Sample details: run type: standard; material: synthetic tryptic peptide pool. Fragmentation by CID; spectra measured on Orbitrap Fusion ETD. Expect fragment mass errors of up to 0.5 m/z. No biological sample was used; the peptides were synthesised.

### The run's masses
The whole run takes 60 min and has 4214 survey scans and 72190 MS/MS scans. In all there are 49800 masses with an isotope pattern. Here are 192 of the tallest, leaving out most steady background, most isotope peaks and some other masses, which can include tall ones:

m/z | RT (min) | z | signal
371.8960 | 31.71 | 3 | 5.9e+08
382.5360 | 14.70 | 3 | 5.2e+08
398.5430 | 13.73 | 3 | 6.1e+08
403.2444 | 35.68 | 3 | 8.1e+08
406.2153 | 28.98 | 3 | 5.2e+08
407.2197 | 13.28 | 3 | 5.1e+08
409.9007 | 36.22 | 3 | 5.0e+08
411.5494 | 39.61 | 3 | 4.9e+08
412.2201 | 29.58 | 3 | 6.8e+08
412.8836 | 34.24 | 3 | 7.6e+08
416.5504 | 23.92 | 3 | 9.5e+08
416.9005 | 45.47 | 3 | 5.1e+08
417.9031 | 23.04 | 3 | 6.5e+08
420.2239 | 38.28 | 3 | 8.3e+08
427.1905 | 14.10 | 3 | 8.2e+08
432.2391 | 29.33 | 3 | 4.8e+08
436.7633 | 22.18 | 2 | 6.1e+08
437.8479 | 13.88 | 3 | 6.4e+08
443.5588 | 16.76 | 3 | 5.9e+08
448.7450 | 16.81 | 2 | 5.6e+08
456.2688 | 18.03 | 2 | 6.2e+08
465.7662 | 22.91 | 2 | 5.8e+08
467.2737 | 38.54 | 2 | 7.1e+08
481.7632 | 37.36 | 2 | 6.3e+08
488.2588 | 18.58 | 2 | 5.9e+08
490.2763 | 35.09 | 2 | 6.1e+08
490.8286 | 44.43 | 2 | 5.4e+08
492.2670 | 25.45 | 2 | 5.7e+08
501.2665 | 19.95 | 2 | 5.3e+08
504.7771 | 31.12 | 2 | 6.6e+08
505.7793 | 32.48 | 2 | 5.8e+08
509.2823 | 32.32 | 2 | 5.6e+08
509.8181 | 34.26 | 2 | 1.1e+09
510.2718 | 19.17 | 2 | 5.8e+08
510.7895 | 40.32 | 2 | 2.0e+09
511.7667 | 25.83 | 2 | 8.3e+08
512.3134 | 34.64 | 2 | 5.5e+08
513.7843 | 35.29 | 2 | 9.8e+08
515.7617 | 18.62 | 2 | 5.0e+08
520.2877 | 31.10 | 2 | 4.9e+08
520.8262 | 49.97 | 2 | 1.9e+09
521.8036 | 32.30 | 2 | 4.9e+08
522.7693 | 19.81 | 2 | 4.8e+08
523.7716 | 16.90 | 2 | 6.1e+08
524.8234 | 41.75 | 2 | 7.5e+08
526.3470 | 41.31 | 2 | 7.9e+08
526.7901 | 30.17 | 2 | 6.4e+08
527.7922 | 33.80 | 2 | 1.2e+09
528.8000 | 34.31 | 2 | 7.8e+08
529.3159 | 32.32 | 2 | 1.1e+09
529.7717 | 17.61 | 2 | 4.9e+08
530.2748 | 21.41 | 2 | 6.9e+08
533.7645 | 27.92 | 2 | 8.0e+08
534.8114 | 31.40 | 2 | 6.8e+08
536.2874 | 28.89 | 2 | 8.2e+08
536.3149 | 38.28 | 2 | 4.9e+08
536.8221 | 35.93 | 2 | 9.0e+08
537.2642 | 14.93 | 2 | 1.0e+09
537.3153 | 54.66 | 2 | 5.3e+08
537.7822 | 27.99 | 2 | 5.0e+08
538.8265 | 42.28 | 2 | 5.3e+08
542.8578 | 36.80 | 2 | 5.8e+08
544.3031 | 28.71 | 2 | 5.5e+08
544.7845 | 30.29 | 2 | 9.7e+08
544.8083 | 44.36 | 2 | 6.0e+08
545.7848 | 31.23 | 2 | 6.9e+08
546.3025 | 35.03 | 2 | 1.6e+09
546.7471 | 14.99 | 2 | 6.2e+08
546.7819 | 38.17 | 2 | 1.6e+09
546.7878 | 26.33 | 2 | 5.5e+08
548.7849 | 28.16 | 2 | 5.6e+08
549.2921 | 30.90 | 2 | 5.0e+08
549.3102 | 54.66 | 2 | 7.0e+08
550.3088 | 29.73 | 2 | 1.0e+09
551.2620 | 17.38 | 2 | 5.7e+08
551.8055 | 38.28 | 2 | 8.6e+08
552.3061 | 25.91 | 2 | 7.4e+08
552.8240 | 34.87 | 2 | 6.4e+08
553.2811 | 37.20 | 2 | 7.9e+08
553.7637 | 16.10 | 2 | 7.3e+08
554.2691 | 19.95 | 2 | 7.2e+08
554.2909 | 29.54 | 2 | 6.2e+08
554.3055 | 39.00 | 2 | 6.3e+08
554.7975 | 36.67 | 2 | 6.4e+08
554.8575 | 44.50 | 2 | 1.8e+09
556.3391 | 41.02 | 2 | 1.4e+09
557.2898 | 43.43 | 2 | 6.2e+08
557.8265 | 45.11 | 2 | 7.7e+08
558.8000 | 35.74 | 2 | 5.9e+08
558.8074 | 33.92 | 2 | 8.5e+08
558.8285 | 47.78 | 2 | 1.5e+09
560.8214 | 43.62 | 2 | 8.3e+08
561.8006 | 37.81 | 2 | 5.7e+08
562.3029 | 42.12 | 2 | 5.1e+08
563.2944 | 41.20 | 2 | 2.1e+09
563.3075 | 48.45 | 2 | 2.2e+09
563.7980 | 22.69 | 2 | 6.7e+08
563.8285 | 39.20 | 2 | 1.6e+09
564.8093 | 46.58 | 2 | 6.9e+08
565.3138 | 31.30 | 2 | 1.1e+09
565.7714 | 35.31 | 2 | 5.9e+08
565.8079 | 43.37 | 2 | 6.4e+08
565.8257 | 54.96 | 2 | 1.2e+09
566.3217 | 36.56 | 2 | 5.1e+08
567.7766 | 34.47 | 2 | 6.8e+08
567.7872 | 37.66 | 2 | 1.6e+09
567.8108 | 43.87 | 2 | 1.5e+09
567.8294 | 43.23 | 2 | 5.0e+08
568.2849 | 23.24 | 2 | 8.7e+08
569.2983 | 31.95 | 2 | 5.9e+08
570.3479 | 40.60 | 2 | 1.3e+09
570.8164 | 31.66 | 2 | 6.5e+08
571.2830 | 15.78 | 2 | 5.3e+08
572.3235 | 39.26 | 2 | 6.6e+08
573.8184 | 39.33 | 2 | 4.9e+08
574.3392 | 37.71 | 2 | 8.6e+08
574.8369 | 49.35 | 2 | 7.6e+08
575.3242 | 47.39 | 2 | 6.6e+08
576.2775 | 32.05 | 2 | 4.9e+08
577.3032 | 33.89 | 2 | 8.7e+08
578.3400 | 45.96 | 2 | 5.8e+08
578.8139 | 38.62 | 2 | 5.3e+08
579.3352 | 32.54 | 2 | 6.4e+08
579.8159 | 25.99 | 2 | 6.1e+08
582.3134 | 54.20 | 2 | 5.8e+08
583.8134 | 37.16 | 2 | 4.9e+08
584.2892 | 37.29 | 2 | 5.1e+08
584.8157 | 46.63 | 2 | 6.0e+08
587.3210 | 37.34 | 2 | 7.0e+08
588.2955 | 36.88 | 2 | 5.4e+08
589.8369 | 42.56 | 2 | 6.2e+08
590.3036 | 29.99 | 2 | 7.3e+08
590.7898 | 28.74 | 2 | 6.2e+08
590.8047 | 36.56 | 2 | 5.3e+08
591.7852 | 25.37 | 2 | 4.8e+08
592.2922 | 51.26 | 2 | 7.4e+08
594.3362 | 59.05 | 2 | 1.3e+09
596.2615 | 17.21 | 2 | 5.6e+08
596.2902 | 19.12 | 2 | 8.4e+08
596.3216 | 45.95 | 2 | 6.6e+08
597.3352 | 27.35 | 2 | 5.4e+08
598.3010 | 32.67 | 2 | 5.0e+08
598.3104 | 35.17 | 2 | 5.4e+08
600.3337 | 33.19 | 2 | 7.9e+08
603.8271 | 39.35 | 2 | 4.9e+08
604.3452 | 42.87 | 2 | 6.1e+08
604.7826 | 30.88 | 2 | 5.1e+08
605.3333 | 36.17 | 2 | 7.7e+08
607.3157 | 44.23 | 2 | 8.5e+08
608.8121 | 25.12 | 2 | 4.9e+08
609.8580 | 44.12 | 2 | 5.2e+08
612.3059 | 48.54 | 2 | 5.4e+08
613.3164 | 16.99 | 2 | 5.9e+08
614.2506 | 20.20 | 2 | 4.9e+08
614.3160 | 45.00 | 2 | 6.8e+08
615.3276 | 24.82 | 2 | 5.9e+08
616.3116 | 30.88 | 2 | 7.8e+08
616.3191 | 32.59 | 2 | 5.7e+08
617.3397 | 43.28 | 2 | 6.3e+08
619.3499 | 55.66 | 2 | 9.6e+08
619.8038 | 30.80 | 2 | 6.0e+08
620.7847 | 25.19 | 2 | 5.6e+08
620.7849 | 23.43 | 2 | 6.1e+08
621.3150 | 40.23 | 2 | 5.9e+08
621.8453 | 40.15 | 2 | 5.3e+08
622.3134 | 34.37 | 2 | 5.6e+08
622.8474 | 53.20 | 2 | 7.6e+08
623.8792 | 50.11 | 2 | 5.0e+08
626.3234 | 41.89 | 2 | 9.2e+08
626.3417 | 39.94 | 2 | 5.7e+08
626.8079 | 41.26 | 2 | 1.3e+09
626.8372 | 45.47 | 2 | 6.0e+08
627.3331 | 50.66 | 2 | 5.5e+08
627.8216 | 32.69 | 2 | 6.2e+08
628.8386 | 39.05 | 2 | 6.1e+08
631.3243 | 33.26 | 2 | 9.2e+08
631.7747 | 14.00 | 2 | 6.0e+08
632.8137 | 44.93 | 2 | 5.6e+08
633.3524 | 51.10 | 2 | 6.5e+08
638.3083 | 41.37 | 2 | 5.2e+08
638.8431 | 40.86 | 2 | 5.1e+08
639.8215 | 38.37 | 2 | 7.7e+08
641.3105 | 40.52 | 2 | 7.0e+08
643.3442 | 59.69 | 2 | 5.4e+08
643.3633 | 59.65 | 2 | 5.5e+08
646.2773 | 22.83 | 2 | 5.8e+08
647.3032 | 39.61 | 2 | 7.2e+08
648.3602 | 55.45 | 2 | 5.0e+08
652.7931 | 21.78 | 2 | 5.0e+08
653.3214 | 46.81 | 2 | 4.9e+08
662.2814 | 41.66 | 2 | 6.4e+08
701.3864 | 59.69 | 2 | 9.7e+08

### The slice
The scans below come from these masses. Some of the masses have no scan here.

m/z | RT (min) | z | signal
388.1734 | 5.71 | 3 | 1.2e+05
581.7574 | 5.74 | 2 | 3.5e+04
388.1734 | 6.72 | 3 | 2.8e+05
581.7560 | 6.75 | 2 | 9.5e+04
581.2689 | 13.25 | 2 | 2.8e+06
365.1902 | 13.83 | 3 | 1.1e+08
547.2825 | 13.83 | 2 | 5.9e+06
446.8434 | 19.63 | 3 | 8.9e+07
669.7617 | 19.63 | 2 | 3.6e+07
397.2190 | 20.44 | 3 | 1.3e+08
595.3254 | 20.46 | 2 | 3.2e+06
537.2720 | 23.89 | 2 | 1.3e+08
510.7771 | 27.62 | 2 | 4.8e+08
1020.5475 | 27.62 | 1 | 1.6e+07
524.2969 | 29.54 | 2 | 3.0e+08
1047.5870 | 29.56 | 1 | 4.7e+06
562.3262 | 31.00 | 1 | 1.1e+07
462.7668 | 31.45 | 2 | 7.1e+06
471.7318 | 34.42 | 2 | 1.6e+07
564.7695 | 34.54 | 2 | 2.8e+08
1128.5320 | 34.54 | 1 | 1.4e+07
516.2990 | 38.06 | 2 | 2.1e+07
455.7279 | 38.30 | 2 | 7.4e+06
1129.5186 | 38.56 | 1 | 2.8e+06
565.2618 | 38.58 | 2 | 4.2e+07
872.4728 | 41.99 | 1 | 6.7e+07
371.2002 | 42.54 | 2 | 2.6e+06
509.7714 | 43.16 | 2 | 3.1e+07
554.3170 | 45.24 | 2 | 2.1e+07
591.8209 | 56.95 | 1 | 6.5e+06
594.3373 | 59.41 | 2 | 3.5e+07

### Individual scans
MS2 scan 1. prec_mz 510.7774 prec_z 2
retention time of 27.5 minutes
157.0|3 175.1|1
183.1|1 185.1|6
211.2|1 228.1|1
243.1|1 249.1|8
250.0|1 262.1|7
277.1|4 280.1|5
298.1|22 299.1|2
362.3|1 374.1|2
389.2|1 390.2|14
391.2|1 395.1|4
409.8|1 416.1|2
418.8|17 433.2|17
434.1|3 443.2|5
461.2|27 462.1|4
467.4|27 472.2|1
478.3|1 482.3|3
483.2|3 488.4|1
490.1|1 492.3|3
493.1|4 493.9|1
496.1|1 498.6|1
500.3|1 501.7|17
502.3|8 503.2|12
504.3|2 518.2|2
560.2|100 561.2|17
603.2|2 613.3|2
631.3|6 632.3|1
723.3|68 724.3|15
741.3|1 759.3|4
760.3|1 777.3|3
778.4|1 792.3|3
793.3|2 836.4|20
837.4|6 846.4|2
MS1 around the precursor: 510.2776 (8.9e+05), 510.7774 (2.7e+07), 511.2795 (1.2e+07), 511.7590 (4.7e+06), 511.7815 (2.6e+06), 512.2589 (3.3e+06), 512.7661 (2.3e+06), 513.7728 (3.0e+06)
Top hit: SPLYGLQSR, probability 0.99
Ions assigned: 185.1 = b2 | 262.1 = y2 | 280.1 = b3-H2O | 298.1 = b3 | 390.2 = y3 | 391.2 = y3 isotope | 418.8 = y7²⁺ | 433.2 = a4 | 443.2 = b4-H2O | 461.2 = b4 | 462.1 = b4 isotope | 467.4 = y8²⁺ | 501.7 = prec-H2O²⁺ | 503.2 = y4 | 504.3 = y4 isotope | 560.2 = y5 | 561.2 = y5 isotope | 613.3 = b6-H2O | 631.3 = b6 | 632.3 = b6 isotope | 723.3 = y6 | 724.3 = y6 isotope | 759.3 = b7 | 760.3 = b7 isotope | 836.4 = y7 | 837.4 = y7 isotope

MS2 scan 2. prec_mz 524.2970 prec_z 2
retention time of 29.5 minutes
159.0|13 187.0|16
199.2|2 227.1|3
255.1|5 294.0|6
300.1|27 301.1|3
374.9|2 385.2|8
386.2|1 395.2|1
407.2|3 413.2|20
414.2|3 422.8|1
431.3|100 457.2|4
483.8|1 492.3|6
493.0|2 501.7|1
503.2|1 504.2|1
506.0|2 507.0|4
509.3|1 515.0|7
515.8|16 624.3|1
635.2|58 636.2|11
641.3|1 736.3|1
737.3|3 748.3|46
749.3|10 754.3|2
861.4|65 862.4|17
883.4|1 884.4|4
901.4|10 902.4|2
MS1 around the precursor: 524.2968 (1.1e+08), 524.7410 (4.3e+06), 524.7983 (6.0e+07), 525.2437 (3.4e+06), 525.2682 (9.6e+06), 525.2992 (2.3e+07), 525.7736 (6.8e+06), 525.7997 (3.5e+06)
Top hit: SVLINNLM[Oxidation]K, probability 0.95
Ions assigned: 159.0 = a2 | 187.0 = b2 | 294.0 = y2 | 300.1 = b3 | 385.2 = a4 | 395.2 = b4-H2O | 407.2 = y3 | 413.2 = b4 | 414.2 = b4 isotope | 431.3 = y7²⁺ | 635.2 = y5 | 636.2 = y5 isotope | 641.3 = b6 | 737.3 = b7-NH3 | 748.3 = y6 | 749.3 = y6 isotope | 754.3 = b7 | 861.4 = y7 | 862.4 = y7 isotope | 883.4 = b8-H2O | 884.4 = b8-NH3 | 901.4 = b8 | 902.4 = b8 isotope

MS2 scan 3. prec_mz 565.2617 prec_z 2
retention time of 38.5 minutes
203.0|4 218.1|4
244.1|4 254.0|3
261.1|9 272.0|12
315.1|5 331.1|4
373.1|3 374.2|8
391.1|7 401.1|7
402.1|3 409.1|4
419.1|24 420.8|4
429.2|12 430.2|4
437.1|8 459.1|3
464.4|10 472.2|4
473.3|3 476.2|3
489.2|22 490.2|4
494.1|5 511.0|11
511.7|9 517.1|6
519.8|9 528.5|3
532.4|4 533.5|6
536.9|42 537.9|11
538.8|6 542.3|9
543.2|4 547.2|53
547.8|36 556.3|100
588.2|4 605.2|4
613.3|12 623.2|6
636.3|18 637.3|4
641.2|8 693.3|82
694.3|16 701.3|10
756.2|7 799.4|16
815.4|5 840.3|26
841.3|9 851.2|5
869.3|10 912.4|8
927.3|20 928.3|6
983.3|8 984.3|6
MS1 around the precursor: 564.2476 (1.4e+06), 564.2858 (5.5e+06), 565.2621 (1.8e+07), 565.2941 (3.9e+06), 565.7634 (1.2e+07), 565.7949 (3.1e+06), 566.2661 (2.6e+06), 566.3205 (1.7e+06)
Top hit: N[Deamidated]SSFGFDINK, probability 0.99
Ions assigned: 203.0 = b2 | 244.1 = y2-NH3 | 261.1 = y2 | 272.0 = b3-H2O | 374.2 = y3 | 409.1 = a4 | 419.1 = b4-H2O | 420.8 = y7²⁺ | 437.1 = b4 | 464.4 = y8²⁺ | 472.2 = y4-NH3 | 476.2 = b5-H2O | 489.2 = y4 | 490.2 = y4 isotope | 494.1 = b5 | 556.3 = prec-H2O²⁺ | 623.2 = b6-H2O | 636.3 = y5 | 637.3 = y5 isotope | 641.2 = b6 | 693.3 = y6 | 694.3 = y6 isotope | 756.2 = b7 | 840.3 = y7 | 841.3 = y7 isotope | 851.2 = b8-H2O | 869.3 = b8 | 927.3 = y8 | 928.3 = y8 isotope | 983.3 = b9 | 984.3 = b9 isotope

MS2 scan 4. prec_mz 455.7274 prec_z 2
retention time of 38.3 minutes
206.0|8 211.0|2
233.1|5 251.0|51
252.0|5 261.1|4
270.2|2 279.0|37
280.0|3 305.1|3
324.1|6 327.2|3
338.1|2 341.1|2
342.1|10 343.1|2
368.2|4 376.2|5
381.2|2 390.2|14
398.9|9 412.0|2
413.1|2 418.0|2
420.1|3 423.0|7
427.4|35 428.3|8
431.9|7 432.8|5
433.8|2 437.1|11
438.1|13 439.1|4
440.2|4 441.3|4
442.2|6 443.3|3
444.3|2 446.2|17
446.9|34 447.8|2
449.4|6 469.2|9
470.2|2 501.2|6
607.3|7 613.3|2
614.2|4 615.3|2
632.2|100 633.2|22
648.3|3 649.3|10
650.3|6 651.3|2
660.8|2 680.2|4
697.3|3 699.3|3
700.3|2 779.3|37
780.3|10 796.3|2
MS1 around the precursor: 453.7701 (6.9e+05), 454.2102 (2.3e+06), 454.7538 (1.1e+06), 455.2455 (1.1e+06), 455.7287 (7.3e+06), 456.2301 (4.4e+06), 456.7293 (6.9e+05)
Top hit: MFYTHVL, probability 0.95
Ions assigned: 251.0 = a2 | 261.1 = b2-H2O | 279.0 = b2 | 368.2 = y3 | 390.2 = y6²⁺ or b6²⁺ | 442.2 = b3 | 446.9 = prec-H2O²⁺ | 469.2 = y4 | 470.2 = y4 isotope | 614.2 = y5-H2O | 615.3 = y5-H2O isotope | 632.2 = y5 | 633.2 = y5 isotope | 680.2 = b5 | 779.3 = y6 | 780.3 = y6 isotope

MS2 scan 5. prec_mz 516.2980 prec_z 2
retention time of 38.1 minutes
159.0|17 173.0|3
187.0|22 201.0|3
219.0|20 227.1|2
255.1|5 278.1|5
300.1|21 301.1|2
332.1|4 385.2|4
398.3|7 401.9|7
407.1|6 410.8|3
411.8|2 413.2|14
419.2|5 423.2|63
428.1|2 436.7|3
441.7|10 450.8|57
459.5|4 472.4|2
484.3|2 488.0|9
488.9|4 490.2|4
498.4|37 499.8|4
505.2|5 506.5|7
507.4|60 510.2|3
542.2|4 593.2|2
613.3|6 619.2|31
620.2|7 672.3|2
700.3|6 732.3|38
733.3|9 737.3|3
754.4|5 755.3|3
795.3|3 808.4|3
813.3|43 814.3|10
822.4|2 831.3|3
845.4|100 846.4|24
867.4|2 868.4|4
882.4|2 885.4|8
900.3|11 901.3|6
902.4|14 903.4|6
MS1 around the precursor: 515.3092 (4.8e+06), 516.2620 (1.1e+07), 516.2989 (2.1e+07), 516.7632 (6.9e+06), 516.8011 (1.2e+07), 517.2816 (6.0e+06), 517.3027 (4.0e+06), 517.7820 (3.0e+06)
Against scan 2, this peptide measures about 16.00 Da lighter. The peaks in common include scan 2's b2, b3, b4 and b7. Moved by the same mass: scan 2's b8 to 885.4, y2 to 278.1, y5 to 619.2, y6 to 732.3, y7 to 845.4.
Top hit: SVLINNLMK, probability 0.99
Ions assigned: 159.0 = a2 | 187.0 = b2 | 278.1 = y2 | 300.1 = b3 | 385.2 = a4 | 413.2 = b4 | 423.2 = y7²⁺ | 505.2 = y4 | 507.4 = prec-H2O²⁺ | 510.2 = b5-NH3 | 613.3 = a6 | 619.2 = y5 | 620.2 = y5 isotope | 732.3 = y6 | 733.3 = y6 isotope | 737.3 = b7-NH3 | 754.4 = b7 | 845.4 = y7 | 846.4 = y7 isotope | 867.4 = b8-H2O | 868.4 = b8-NH3 | 885.4 = b8

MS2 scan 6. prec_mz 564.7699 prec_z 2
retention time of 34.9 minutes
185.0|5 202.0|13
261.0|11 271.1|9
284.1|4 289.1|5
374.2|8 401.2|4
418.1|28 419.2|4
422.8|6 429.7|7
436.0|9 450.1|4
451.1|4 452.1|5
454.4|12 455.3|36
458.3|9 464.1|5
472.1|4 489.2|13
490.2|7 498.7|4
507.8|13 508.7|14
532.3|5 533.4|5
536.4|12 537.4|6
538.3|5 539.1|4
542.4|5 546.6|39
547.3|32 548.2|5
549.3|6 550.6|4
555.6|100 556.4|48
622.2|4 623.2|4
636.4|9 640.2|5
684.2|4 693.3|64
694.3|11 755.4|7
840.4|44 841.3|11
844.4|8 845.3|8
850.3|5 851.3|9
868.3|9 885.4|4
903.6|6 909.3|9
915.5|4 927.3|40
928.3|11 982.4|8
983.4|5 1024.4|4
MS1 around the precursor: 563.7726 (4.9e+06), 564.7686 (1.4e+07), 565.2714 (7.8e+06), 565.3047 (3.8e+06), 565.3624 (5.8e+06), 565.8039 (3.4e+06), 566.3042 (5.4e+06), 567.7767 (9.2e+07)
Relative to scan 3, this peptide measures about 0.98 Da lighter. Shared peaks include scan 3's y3, y4, y5, y6, y7, y8 and y8²⁺.
Top hit: NSSFGFDINK, probability 0.99
Ions assigned: 185.0 = b2-NH3 | 202.0 = b2 | 261.0 = y2 or a3 | 271.1 = b3-H2O | 289.1 = b3 | 374.2 = y3 | 418.1 = b4-H2O | 436.0 = b4 | 455.3 = y8-H2O²⁺ | 464.1 = y8²⁺ | 472.1 = y4-NH3 | 489.2 = y4 | 507.8 = y9²⁺ | 555.6 = prec-H2O²⁺ | 622.2 = b6-H2O | 636.4 = y5 | 640.2 = b6 | 693.3 = y6 | 694.3 = y6 isotope | 755.4 = b7 | 840.4 = y7 | 841.3 = y7 isotope | 850.3 = b8-H2O | 851.3 = b8-NH3 | 868.3 = b8 | 909.3 = y8-H2O | 927.3 = y8 | 928.3 = y8 isotope | 982.4 = b9 | 983.4 = b9 isotope

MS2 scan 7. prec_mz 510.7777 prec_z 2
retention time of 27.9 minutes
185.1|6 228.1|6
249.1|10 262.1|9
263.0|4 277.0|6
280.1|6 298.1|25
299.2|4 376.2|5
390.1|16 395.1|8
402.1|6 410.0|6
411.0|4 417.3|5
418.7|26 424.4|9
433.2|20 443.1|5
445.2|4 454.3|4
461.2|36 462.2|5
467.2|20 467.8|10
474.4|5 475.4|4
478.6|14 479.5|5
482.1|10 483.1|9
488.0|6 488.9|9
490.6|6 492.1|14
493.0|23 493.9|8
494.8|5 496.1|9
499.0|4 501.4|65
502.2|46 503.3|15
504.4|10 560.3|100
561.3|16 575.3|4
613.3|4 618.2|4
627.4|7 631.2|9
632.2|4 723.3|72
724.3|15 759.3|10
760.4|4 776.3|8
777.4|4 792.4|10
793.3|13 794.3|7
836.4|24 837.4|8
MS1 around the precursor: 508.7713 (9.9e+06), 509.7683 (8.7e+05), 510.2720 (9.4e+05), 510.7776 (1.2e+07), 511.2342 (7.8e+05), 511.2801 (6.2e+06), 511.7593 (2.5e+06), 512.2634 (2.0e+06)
The same precursor as scan 1 and at about the same time. Shared peaks include that scan's y2, y3, y4, y5, y6, y7, y7²⁺ and y8²⁺.
Top hit: SPLYGLQSR, probability 0.99
Ions assigned: 185.1 = b2 | 262.1 = y2 | 280.1 = b3-H2O | 298.1 = b3 | 390.1 = y3 | 418.7 = y7²⁺ | 433.2 = a4 | 443.1 = b4-H2O | 461.2 = b4 | 462.2 = b4 isotope | 467.2 = y8²⁺ | 501.4 = prec-H2O²⁺ | 503.3 = y4 | 560.3 = y5 | 561.3 = y5 isotope | 613.3 = b6-H2O | 631.2 = b6 | 632.2 = b6 isotope | 723.3 = y6 | 724.3 = y6 isotope | 759.3 = b7 | 760.4 = b7 isotope | 836.4 = y7 | 837.4 = y7 isotope

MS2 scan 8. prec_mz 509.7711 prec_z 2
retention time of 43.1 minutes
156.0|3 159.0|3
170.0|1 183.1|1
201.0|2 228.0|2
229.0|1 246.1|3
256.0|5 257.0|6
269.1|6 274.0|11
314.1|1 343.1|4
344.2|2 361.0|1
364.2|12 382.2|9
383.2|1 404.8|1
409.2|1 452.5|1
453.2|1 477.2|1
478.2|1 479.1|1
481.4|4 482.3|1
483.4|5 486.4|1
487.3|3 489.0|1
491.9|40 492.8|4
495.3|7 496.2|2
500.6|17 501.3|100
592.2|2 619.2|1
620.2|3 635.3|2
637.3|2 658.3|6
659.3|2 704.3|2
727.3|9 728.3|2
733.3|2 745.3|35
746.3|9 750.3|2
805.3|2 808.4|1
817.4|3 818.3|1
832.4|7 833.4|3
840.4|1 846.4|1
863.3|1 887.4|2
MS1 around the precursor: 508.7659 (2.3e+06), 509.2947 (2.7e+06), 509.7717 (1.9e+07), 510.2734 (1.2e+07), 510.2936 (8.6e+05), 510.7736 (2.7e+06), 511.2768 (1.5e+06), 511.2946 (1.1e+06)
Top hit: WSSYLLIH, probability 0.99
Ions assigned: 156.0 = y1 | 246.1 = a2 | 256.0 = b2-H2O | 257.0 = b2-NH3 | 269.1 = y2 | 274.0 = b2 | 343.1 = b3-H2O | 364.2 = y3-H2O or y6-H2O²⁺ | 382.2 = y3 | 383.2 = y3 isotope | 495.3 = y4 | 496.2 = y4 isotope | 500.6 = prec-H2O²⁺ | 620.2 = b5-NH3 | 658.3 = y5 | 659.3 = y5 isotope | 727.3 = y6-H2O | 728.3 = y6-H2O isotope | 733.3 = b6-NH3 | 745.3 = y6 | 746.3 = y6 isotope | 832.4 = y7 | 833.4 = y7 isotope

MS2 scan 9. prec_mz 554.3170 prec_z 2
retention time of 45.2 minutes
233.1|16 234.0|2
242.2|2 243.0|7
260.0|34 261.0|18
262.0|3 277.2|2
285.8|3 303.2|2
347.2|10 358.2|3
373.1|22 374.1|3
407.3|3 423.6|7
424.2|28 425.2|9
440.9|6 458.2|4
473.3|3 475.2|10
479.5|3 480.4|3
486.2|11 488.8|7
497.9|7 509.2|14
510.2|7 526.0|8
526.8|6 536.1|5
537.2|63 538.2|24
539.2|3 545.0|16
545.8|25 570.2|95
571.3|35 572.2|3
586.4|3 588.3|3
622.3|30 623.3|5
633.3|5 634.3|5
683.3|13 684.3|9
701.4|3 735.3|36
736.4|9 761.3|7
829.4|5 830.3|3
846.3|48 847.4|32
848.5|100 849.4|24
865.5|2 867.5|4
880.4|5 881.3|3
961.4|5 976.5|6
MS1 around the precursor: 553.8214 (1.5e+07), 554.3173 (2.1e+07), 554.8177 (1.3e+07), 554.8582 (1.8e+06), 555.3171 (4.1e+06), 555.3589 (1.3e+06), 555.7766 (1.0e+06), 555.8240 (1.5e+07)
Top hit: MQLLFQSLK, probability 0.99
Ions assigned: 243.0 = b2-NH3 | 260.0 = b2 or y2 | 347.2 = y3 | 373.1 = b3 | 374.1 = b3 isotope | 475.2 = y4 | 486.2 = b4 | 545.0 = prec-H2O²⁺ | 622.3 = y5 | 623.3 = y5 isotope | 633.3 = b5 | 735.3 = y6 | 736.4 = y6 isotope | 761.3 = b6 | 848.5 = y7 | 849.4 = y7 isotope | 961.4 = b8 | 976.5 = y8

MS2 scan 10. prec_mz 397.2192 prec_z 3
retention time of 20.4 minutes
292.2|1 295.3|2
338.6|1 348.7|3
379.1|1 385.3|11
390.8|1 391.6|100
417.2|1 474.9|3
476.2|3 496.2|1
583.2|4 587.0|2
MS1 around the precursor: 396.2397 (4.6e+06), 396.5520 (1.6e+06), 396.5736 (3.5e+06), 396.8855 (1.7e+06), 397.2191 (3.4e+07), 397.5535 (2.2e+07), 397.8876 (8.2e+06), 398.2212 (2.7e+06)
Top hit: QLDHISAHLR, probability 0.99
Ions assigned: 295.3 = b5-H2O²⁺ | 391.6 = prec-H2O³⁺ | 474.9 = y8²⁺ | 476.2 = b4-H2O | 583.2 = y5

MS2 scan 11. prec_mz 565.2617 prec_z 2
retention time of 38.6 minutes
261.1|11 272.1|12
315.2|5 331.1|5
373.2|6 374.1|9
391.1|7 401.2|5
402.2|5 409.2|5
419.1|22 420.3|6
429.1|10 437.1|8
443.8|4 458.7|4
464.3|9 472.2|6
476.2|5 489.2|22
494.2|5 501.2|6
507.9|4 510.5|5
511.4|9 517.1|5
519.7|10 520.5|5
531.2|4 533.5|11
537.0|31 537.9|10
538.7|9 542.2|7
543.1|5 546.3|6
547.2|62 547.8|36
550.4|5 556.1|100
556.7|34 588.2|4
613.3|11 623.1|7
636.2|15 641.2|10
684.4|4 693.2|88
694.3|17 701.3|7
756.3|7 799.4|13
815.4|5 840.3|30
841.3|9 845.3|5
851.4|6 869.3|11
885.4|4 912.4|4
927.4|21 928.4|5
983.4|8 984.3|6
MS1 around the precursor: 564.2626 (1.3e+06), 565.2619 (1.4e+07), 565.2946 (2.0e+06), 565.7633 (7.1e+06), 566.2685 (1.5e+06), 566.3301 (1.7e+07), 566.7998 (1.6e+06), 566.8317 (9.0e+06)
Same precursor as scan 3 and at about the same time. The peaks in common include scan 3's y2, y3, y4, y5, y6, y7, y8 and y8²⁺.
Top hit: N[Deamidated]SSFGFDINK, probability 0.99
Ions assigned: 261.1 = y2 | 272.1 = b3-H2O | 374.1 = y3 | 419.1 = b4-H2O | 437.1 = b4 | 464.3 = y8²⁺ | 472.2 = y4-NH3 | 476.2 = b5-H2O | 489.2 = y4 | 494.2 = b5 | 556.1 = prec-H2O²⁺ | 623.1 = b6-H2O | 636.2 = y5 | 641.2 = b6 | 693.2 = y6 | 694.3 = y6 isotope | 756.3 = b7 | 840.3 = y7 | 841.3 = y7 isotope | 851.4 = b8-H2O | 869.3 = b8 | 927.4 = y8 | 928.4 = y8 isotope | 983.4 = b9 | 984.3 = b9 isotope

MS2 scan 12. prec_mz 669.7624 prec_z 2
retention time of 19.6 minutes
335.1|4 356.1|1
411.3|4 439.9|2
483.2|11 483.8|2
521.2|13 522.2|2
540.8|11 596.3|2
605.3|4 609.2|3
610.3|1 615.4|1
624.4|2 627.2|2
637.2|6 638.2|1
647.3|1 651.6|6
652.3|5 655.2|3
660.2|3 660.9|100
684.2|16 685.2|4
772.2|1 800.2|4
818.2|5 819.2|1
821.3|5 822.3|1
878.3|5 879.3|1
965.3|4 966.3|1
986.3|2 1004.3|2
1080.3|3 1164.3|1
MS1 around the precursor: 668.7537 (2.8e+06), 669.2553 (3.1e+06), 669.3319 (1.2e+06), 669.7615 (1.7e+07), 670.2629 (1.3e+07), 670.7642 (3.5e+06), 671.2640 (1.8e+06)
Top hit: EEDSGHYWC[Carbamidomethyl]R, probability 0.99
Ions assigned: 335.1 = y2 | 356.1 = b3-H2O | 411.3 = y5²⁺ | 483.2 = y7²⁺ | 521.2 = y3 | 522.2 = y3 isotope | 540.8 = y8²⁺ | 596.3 = y9-H2O²⁺ | 605.3 = y9²⁺ | 637.2 = b6-H2O | 638.2 = b6-H2O isotope | 655.2 = b6 | 660.9 = prec-H2O²⁺ | 684.2 = y4 | 685.2 = y4 isotope | 800.2 = b7-H2O | 818.2 = b7 | 819.2 = b7 isotope | 821.3 = y5 | 822.3 = y5 isotope | 878.3 = y6 | 879.3 = y6 isotope | 965.3 = y7 | 966.3 = y7 isotope | 986.3 = b8-H2O | 1004.3 = b8 | 1080.3 = y8 | 1164.3 = b9

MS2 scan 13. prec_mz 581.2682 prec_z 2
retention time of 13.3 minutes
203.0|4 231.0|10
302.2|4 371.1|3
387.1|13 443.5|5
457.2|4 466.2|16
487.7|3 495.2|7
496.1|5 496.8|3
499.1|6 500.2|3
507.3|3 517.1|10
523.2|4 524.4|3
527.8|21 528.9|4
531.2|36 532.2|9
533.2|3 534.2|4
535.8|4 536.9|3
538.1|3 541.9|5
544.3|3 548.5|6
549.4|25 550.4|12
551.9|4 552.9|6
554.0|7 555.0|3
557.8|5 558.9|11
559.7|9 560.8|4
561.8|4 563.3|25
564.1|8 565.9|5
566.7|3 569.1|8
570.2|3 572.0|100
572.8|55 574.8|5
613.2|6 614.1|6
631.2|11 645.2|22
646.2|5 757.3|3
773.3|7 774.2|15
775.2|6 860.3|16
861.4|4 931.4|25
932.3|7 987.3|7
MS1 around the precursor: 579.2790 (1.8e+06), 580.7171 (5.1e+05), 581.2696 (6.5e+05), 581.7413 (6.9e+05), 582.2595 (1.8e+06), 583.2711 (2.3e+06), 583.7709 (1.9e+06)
Top hit: TEASQNPC[Carbamidomethyl]VR, probability 0.99
Ions assigned: 203.0 = a2 | 231.0 = b2 | 302.2 = b3 | 371.1 = b4-H2O | 387.1 = y6²⁺ | 466.2 = y8²⁺ | 499.1 = b5-H2O | 517.1 = b5 | 531.2 = y4 | 532.2 = y4 isotope | 572.0 = prec-H2O²⁺ | 613.2 = b6-H2O | 631.2 = b6 | 645.2 = y5 | 646.2 = y5 isotope | 773.3 = y6 | 860.3 = y7 | 861.4 = y7 isotope | 931.4 = y8 | 932.3 = y8 isotope | 987.3 = b9

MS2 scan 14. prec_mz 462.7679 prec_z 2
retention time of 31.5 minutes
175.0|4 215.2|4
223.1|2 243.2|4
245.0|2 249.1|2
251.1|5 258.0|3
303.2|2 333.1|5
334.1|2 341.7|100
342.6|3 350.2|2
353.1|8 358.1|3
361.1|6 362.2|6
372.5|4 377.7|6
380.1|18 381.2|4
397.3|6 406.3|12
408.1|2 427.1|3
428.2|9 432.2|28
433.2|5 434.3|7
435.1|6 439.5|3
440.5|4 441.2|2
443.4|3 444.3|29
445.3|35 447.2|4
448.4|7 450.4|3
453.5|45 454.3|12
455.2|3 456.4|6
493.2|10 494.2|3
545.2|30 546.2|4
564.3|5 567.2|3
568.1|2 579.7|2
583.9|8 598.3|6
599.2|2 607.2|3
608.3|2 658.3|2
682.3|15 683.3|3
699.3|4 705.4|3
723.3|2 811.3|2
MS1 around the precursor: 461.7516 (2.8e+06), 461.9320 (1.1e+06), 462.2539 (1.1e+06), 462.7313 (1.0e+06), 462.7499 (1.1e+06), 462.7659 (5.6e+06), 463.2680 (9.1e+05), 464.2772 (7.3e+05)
Top hit: LEHLASVR, probability 0.99
Ions assigned: 175.0 = y1 | 215.2 = a2 | 243.2 = b2 | 341.7 = y6²⁺ | 361.1 = y3 | 380.1 = b3 | 381.2 = b3 isotope | 406.3 = y7²⁺ | 432.2 = y4 | 433.2 = y4 isotope | 453.5 = prec-H2O²⁺ | 493.2 = b4 | 494.2 = b4 isotope | 545.2 = y5 | 564.3 = b5 | 682.3 = y6 | 683.3 = y6 isotope | 811.3 = y7

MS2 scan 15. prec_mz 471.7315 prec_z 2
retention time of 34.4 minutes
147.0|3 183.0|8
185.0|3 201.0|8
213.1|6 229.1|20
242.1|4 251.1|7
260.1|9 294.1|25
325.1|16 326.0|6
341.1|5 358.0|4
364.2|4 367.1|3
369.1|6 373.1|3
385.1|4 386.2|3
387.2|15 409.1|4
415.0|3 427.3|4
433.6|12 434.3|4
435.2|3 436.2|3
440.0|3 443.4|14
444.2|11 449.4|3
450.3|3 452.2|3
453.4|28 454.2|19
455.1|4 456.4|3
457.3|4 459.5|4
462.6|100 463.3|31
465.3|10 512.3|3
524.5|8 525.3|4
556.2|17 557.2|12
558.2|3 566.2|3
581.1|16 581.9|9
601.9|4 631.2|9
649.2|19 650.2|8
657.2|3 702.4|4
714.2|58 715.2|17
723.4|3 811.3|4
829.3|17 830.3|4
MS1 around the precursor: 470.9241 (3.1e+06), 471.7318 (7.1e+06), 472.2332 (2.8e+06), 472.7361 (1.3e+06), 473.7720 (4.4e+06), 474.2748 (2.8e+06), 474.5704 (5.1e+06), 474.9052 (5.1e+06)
Top hit: IDGTFDFK, probability 0.99
Ions assigned: 147.0 = y1 | 201.0 = a2 | 229.1 = b2 | 294.1 = y2 | 369.1 = b4-H2O | 387.2 = b4 | 409.1 = y3 | 462.6 = prec-H2O²⁺ | 556.2 = y4 | 631.2 = b6-H2O | 649.2 = b6 | 650.2 = b6 isotope | 657.2 = y5 | 714.2 = y6 | 715.2 = y6 isotope | 811.3 = y7-H2O | 829.3 = y7 | 830.3 = y7 isotope

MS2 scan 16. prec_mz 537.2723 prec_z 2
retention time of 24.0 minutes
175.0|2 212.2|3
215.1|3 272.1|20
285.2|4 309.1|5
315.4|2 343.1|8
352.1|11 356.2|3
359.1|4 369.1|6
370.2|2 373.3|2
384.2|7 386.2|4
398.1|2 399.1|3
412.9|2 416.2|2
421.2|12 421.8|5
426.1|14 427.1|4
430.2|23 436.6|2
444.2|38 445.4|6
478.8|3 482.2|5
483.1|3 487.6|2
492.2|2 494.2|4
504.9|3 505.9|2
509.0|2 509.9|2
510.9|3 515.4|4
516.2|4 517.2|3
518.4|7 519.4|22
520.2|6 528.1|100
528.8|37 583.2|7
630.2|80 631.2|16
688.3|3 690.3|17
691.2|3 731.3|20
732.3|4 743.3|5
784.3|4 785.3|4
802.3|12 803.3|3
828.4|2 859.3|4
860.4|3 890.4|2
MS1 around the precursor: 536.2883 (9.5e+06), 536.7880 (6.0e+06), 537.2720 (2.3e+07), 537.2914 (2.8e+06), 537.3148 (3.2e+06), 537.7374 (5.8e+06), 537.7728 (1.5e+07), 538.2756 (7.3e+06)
Top hit: VDQTPFNPR, probability 0.99
Ions assigned: 175.0 = y1 | 215.1 = b2 | 272.1 = y2 | 343.1 = b3 | 369.1 = y3-NH3 | 386.2 = y3 | 421.2 = y7-H2O²⁺ | 426.1 = b4-H2O | 430.2 = y7²⁺ | 444.2 = b4 | 445.4 = b4 isotope | 528.1 = prec-H2O²⁺ | 630.2 = y5 | 631.2 = y5 isotope | 688.3 = b6 | 731.3 = y6 | 732.3 = y6 isotope | 784.3 = b7-H2O | 802.3 = b7 | 803.3 = b7 isotope | 859.3 = y7 | 860.4 = y7 isotope

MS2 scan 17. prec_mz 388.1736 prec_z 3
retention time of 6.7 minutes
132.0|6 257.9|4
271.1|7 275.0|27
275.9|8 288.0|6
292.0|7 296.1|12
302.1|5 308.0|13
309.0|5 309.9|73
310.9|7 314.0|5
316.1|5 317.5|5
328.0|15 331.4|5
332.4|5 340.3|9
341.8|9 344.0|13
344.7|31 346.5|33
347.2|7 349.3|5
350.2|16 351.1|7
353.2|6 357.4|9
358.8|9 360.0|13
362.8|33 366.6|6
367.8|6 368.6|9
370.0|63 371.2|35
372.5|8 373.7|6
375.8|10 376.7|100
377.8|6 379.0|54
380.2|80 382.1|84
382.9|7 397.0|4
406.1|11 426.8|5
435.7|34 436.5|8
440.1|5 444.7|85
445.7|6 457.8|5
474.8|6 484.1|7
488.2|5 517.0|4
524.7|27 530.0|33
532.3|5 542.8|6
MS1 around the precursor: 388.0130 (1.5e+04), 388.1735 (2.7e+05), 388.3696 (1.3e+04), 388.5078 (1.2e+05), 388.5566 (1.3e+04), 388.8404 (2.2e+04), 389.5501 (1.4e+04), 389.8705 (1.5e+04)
Top hit: NC[Carbamidomethyl]EAFGHTAR, probability 0.99
Ions assigned: 275.0 = b2 | 340.3 = b6²⁺ | 344.7 = y6²⁺ | 347.2 = y3 | 380.2 = y7²⁺ | 444.7 = y8²⁺ | 524.7 = y9²⁺

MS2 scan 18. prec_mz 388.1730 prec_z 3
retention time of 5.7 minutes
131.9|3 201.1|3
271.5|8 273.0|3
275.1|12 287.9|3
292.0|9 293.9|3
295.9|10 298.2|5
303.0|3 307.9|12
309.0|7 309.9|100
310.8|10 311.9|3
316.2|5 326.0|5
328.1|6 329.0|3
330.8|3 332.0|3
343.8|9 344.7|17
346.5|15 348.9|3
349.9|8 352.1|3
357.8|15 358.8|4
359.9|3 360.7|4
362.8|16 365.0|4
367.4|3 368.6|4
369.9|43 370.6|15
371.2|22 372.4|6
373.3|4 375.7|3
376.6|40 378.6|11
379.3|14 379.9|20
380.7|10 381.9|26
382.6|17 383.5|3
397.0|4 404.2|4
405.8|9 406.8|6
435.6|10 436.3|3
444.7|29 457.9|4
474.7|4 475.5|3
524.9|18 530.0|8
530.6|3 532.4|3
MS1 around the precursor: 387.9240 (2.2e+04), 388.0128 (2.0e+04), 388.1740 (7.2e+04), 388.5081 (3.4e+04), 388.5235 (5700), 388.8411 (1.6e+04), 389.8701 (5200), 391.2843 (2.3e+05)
The same precursor as scan 17. Recurring here: that scan's b2, y6²⁺, y8²⁺ and y9²⁺.
Top hit: NC[Carbamidomethyl]EAFGHTAR, probability 0.95
Ions assigned: 275.1 = b2 | 344.7 = y6²⁺ | 404.2 = b3 | 444.7 = y8²⁺ | 524.9 = y9²⁺

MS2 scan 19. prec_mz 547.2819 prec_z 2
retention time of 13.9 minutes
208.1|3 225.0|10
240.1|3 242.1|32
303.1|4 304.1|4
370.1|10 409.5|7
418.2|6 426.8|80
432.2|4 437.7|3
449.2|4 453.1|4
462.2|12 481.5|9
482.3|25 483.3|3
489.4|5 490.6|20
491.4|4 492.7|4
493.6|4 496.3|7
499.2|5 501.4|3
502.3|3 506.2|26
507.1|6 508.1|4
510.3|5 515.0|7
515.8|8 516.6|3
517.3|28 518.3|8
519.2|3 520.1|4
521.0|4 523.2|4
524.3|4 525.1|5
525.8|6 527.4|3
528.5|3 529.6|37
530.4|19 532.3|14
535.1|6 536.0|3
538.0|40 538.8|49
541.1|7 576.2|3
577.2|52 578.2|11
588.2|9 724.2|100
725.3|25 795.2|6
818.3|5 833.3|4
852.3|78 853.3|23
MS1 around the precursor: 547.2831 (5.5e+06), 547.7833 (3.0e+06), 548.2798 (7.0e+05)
Top hit: IQKFAGC[Carbamidomethyl]GGR, probability 0.99
Ions assigned: 225.0 = b2-NH3 | 242.1 = b2 | 370.1 = b3 | 426.8 = y8²⁺ | 449.2 = y4 | 490.6 = y9²⁺ | 499.2 = b4-H2O | 506.2 = y5 | 507.1 = y5 isotope | 517.3 = b4 | 518.3 = b4 isotope | 538.0 = prec-H2O²⁺ | 577.2 = y6 | 578.2 = y6 isotope | 588.2 = b5 | 724.2 = y7 | 725.3 = y7 isotope | 852.3 = y8 | 853.3 = y8 isotope

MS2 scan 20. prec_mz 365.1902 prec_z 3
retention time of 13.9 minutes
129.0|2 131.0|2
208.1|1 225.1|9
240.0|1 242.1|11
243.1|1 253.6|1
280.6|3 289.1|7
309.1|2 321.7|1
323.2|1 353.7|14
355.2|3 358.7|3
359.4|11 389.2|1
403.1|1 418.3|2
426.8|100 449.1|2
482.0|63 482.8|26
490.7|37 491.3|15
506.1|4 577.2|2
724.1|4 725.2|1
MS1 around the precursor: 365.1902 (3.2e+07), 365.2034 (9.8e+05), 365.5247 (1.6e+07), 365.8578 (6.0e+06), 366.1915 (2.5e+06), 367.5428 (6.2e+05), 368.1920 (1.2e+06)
Same neutral mass as scan 19, in a different charge state and at about the same time. Recurring here: that scan's b2, y4, y5, y6, y7, y8²⁺ and y9²⁺.
Top hit: IQKFAGC[Carbamidomethyl]GGR, probability 0.99
Ions assigned: 225.1 = y4²⁺ or b2-NH3 | 242.1 = b2 | 353.7 = y7-H2O²⁺ | 359.4 = prec-H2O³⁺ | 426.8 = y8²⁺ | 449.1 = y4 | 490.7 = y9²⁺ | 506.1 = y5 | 577.2 = y6 | 724.1 = y7 | 725.2 = y7 isotope

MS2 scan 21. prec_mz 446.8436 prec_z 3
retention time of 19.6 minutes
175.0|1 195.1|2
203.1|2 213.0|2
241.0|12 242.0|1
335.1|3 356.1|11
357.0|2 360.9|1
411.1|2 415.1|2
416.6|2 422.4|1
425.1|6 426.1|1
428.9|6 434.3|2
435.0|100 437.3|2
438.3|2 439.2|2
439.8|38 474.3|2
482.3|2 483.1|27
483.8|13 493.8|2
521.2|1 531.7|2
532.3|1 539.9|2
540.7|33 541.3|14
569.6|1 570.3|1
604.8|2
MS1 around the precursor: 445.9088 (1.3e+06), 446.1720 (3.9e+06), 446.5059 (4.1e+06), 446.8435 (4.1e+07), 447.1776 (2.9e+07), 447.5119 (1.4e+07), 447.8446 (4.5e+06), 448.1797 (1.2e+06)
The same neutral mass as scan 12, at another charge and at about the same time. The peaks in common include scan 12's y2, y7²⁺ and y8²⁺.
Top hit: EEDSGHYWC[Carbamidomethyl]R, probability 0.99
Ions assigned: 241.0 = b2-H2O | 335.1 = y2 | 356.1 = b3-H2O | 357.0 = b3-H2O isotope | 439.8 = y6²⁺ | 474.3 = y7-H2O²⁺ | 483.1 = y7²⁺ | 493.8 = b8-H2O²⁺ | 540.7 = y8²⁺

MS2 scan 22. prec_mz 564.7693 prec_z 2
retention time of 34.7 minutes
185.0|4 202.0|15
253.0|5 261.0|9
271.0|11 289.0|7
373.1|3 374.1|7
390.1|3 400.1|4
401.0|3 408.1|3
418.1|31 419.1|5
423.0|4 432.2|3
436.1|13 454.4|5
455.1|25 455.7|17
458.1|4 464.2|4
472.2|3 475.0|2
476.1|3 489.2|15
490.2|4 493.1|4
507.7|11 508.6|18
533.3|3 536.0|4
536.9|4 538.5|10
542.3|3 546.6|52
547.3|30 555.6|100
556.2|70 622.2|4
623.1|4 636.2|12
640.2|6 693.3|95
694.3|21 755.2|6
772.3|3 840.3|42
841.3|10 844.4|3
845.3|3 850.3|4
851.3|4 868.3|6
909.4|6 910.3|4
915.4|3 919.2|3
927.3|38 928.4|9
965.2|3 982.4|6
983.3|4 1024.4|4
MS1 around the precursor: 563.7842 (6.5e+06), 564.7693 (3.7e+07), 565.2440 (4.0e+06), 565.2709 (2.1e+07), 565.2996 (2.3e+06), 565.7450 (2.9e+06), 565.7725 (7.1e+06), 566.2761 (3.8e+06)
The same precursor as scan 6 and at about the same time. The peaks in common include that scan's y3, y4, y5, y6, y7, y8, y8²⁺ and y9²⁺.
Top hit: NSSFGFDINK, probability 0.99
Ions assigned: 185.0 = b2-NH3 | 202.0 = b2 | 261.0 = y2 or a3 | 271.0 = b3-H2O | 289.0 = b3 | 374.1 = y3 | 408.1 = a4 | 418.1 = b4-H2O | 436.1 = b4 | 455.1 = y8-H2O²⁺ | 464.2 = y8²⁺ | 472.2 = y4-NH3 | 475.0 = b5-H2O | 476.1 = b5-NH3 | 489.2 = y4 | 490.2 = y4 isotope | 493.1 = b5 | 507.7 = y9²⁺ | 555.6 = prec-H2O²⁺ | 622.2 = b6-H2O | 636.2 = y5 | 640.2 = b6 | 693.3 = y6 | 694.3 = y6 isotope | 755.2 = b7 | 840.3 = y7 | 841.3 = y7 isotope | 850.3 = b8-H2O | 851.3 = b8-NH3 | 868.3 = b8 | 909.4 = y8-H2O | 927.3 = y8 | 928.4 = y8 isotope | 965.2 = b9-NH3 | 982.4 = b9 | 983.3 = b9 isotope

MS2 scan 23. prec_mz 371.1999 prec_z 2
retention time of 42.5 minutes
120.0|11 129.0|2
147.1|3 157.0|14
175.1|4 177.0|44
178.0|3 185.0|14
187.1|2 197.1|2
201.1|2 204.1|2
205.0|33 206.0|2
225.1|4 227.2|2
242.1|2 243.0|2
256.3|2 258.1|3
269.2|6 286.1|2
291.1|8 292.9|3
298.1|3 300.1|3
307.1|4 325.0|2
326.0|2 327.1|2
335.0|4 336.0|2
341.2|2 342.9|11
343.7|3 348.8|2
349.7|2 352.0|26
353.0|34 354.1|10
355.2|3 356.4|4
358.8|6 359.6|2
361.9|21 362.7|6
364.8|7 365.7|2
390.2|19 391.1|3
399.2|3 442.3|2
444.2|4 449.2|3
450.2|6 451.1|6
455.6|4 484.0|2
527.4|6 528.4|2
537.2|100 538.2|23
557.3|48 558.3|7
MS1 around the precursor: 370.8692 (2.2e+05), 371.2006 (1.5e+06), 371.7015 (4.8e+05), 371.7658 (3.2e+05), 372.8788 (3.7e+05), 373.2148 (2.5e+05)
Top hit: GFFVSGK, probability 0.99
Ions assigned: 120.0 = imm. F | 147.1 = y1 | 177.0 = a2 | 205.0 = b2 | 291.1 = y3 | 342.9 = y6²⁺ | 352.0 = b3 | 361.9 = prec-H2O²⁺ | 390.2 = y4 | 391.1 = y4 isotope | 451.1 = b4 | 537.2 = y5

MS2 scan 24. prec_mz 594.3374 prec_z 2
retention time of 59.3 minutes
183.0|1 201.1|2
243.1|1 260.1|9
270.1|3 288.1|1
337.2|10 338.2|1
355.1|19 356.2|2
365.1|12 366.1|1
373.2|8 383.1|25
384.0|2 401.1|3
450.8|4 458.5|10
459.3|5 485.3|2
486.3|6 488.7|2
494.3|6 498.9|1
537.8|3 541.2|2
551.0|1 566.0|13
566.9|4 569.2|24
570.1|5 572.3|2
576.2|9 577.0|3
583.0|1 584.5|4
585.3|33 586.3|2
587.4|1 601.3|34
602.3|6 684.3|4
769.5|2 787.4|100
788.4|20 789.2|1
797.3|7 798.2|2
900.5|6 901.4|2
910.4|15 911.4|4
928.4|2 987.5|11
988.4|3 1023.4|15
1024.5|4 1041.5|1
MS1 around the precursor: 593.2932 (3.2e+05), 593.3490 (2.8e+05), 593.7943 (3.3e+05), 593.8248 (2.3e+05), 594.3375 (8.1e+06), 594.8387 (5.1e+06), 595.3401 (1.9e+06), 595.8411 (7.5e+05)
Top hit: EASIWDLLLK, probability 0.99
Ions assigned: 183.0 = b2-H2O | 201.1 = b2 | 260.1 = y2 or a3 | 270.1 = b3-H2O | 355.1 = y3-H2O | 383.1 = b4-H2O | 384.0 = b4-H2O isotope | 401.1 = b4 | 450.8 = y7²⁺ | 486.3 = y4 | 494.3 = y8²⁺ | 569.2 = b5-H2O | 570.1 = b5-H2O isotope | 585.3 = prec-H2O²⁺ | 601.3 = y5 | 602.3 = y5 isotope | 684.3 = b6-H2O | 787.4 = y6 | 788.4 = y6 isotope | 797.3 = b7-H2O | 798.2 = b7-H2O isotope | 900.5 = y7 | 901.4 = y7 isotope | 910.4 = b8-H2O | 911.4 = b8-H2O isotope | 928.4 = b8 | 987.5 = y8 | 988.4 = y8 isotope | 1023.4 = b9-H2O

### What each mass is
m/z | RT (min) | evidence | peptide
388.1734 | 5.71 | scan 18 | NC[Carbamidomethyl]EAFGHTAR
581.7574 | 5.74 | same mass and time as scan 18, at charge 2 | NC[Carbamidomethyl]EAFGHTAR
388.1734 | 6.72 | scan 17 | NC[Carbamidomethyl]EAFGHTAR
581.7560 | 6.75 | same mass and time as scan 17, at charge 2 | NC[Carbamidomethyl]EAFGHTAR
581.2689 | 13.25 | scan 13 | TEASQNPC[Carbamidomethyl]VR
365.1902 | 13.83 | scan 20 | IQKFAGC[Carbamidomethyl]GGR
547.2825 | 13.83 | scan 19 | IQKFAGC[Carbamidomethyl]GGR
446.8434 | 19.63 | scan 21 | EEDSGHYWC[Carbamidomethyl]R
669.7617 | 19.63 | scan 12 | EEDSGHYWC[Carbamidomethyl]R
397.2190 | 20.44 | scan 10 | QLDHISAHLR
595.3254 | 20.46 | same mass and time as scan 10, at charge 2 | QLDHISAHLR
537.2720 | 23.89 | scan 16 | VDQTPFNPR
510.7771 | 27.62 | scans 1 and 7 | SPLYGLQSR
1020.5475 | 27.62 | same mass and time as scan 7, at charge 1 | SPLYGLQSR
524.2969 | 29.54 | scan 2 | SVLINNLM[Oxidation]K
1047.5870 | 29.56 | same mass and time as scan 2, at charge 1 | SVLINNLM[Oxidation]K
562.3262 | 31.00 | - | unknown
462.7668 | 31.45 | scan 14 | LEHLASVR
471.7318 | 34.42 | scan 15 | IDGTFDFK
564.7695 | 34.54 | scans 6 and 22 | NSSFGFDINK
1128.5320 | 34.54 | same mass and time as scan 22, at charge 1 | NSSFGFDINK
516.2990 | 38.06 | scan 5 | SVLINNLMK
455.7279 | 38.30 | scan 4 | MFYTHVL
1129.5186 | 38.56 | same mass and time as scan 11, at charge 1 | N[Deamidated]SSFGFDINK
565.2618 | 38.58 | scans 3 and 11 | N[Deamidated]SSFGFDINK
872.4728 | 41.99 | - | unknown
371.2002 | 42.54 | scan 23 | GFFVSGK
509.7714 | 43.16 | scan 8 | WSSYLLIH
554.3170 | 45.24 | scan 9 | MQLLFQSLK
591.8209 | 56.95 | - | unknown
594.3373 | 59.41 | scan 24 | EASIWDLLLK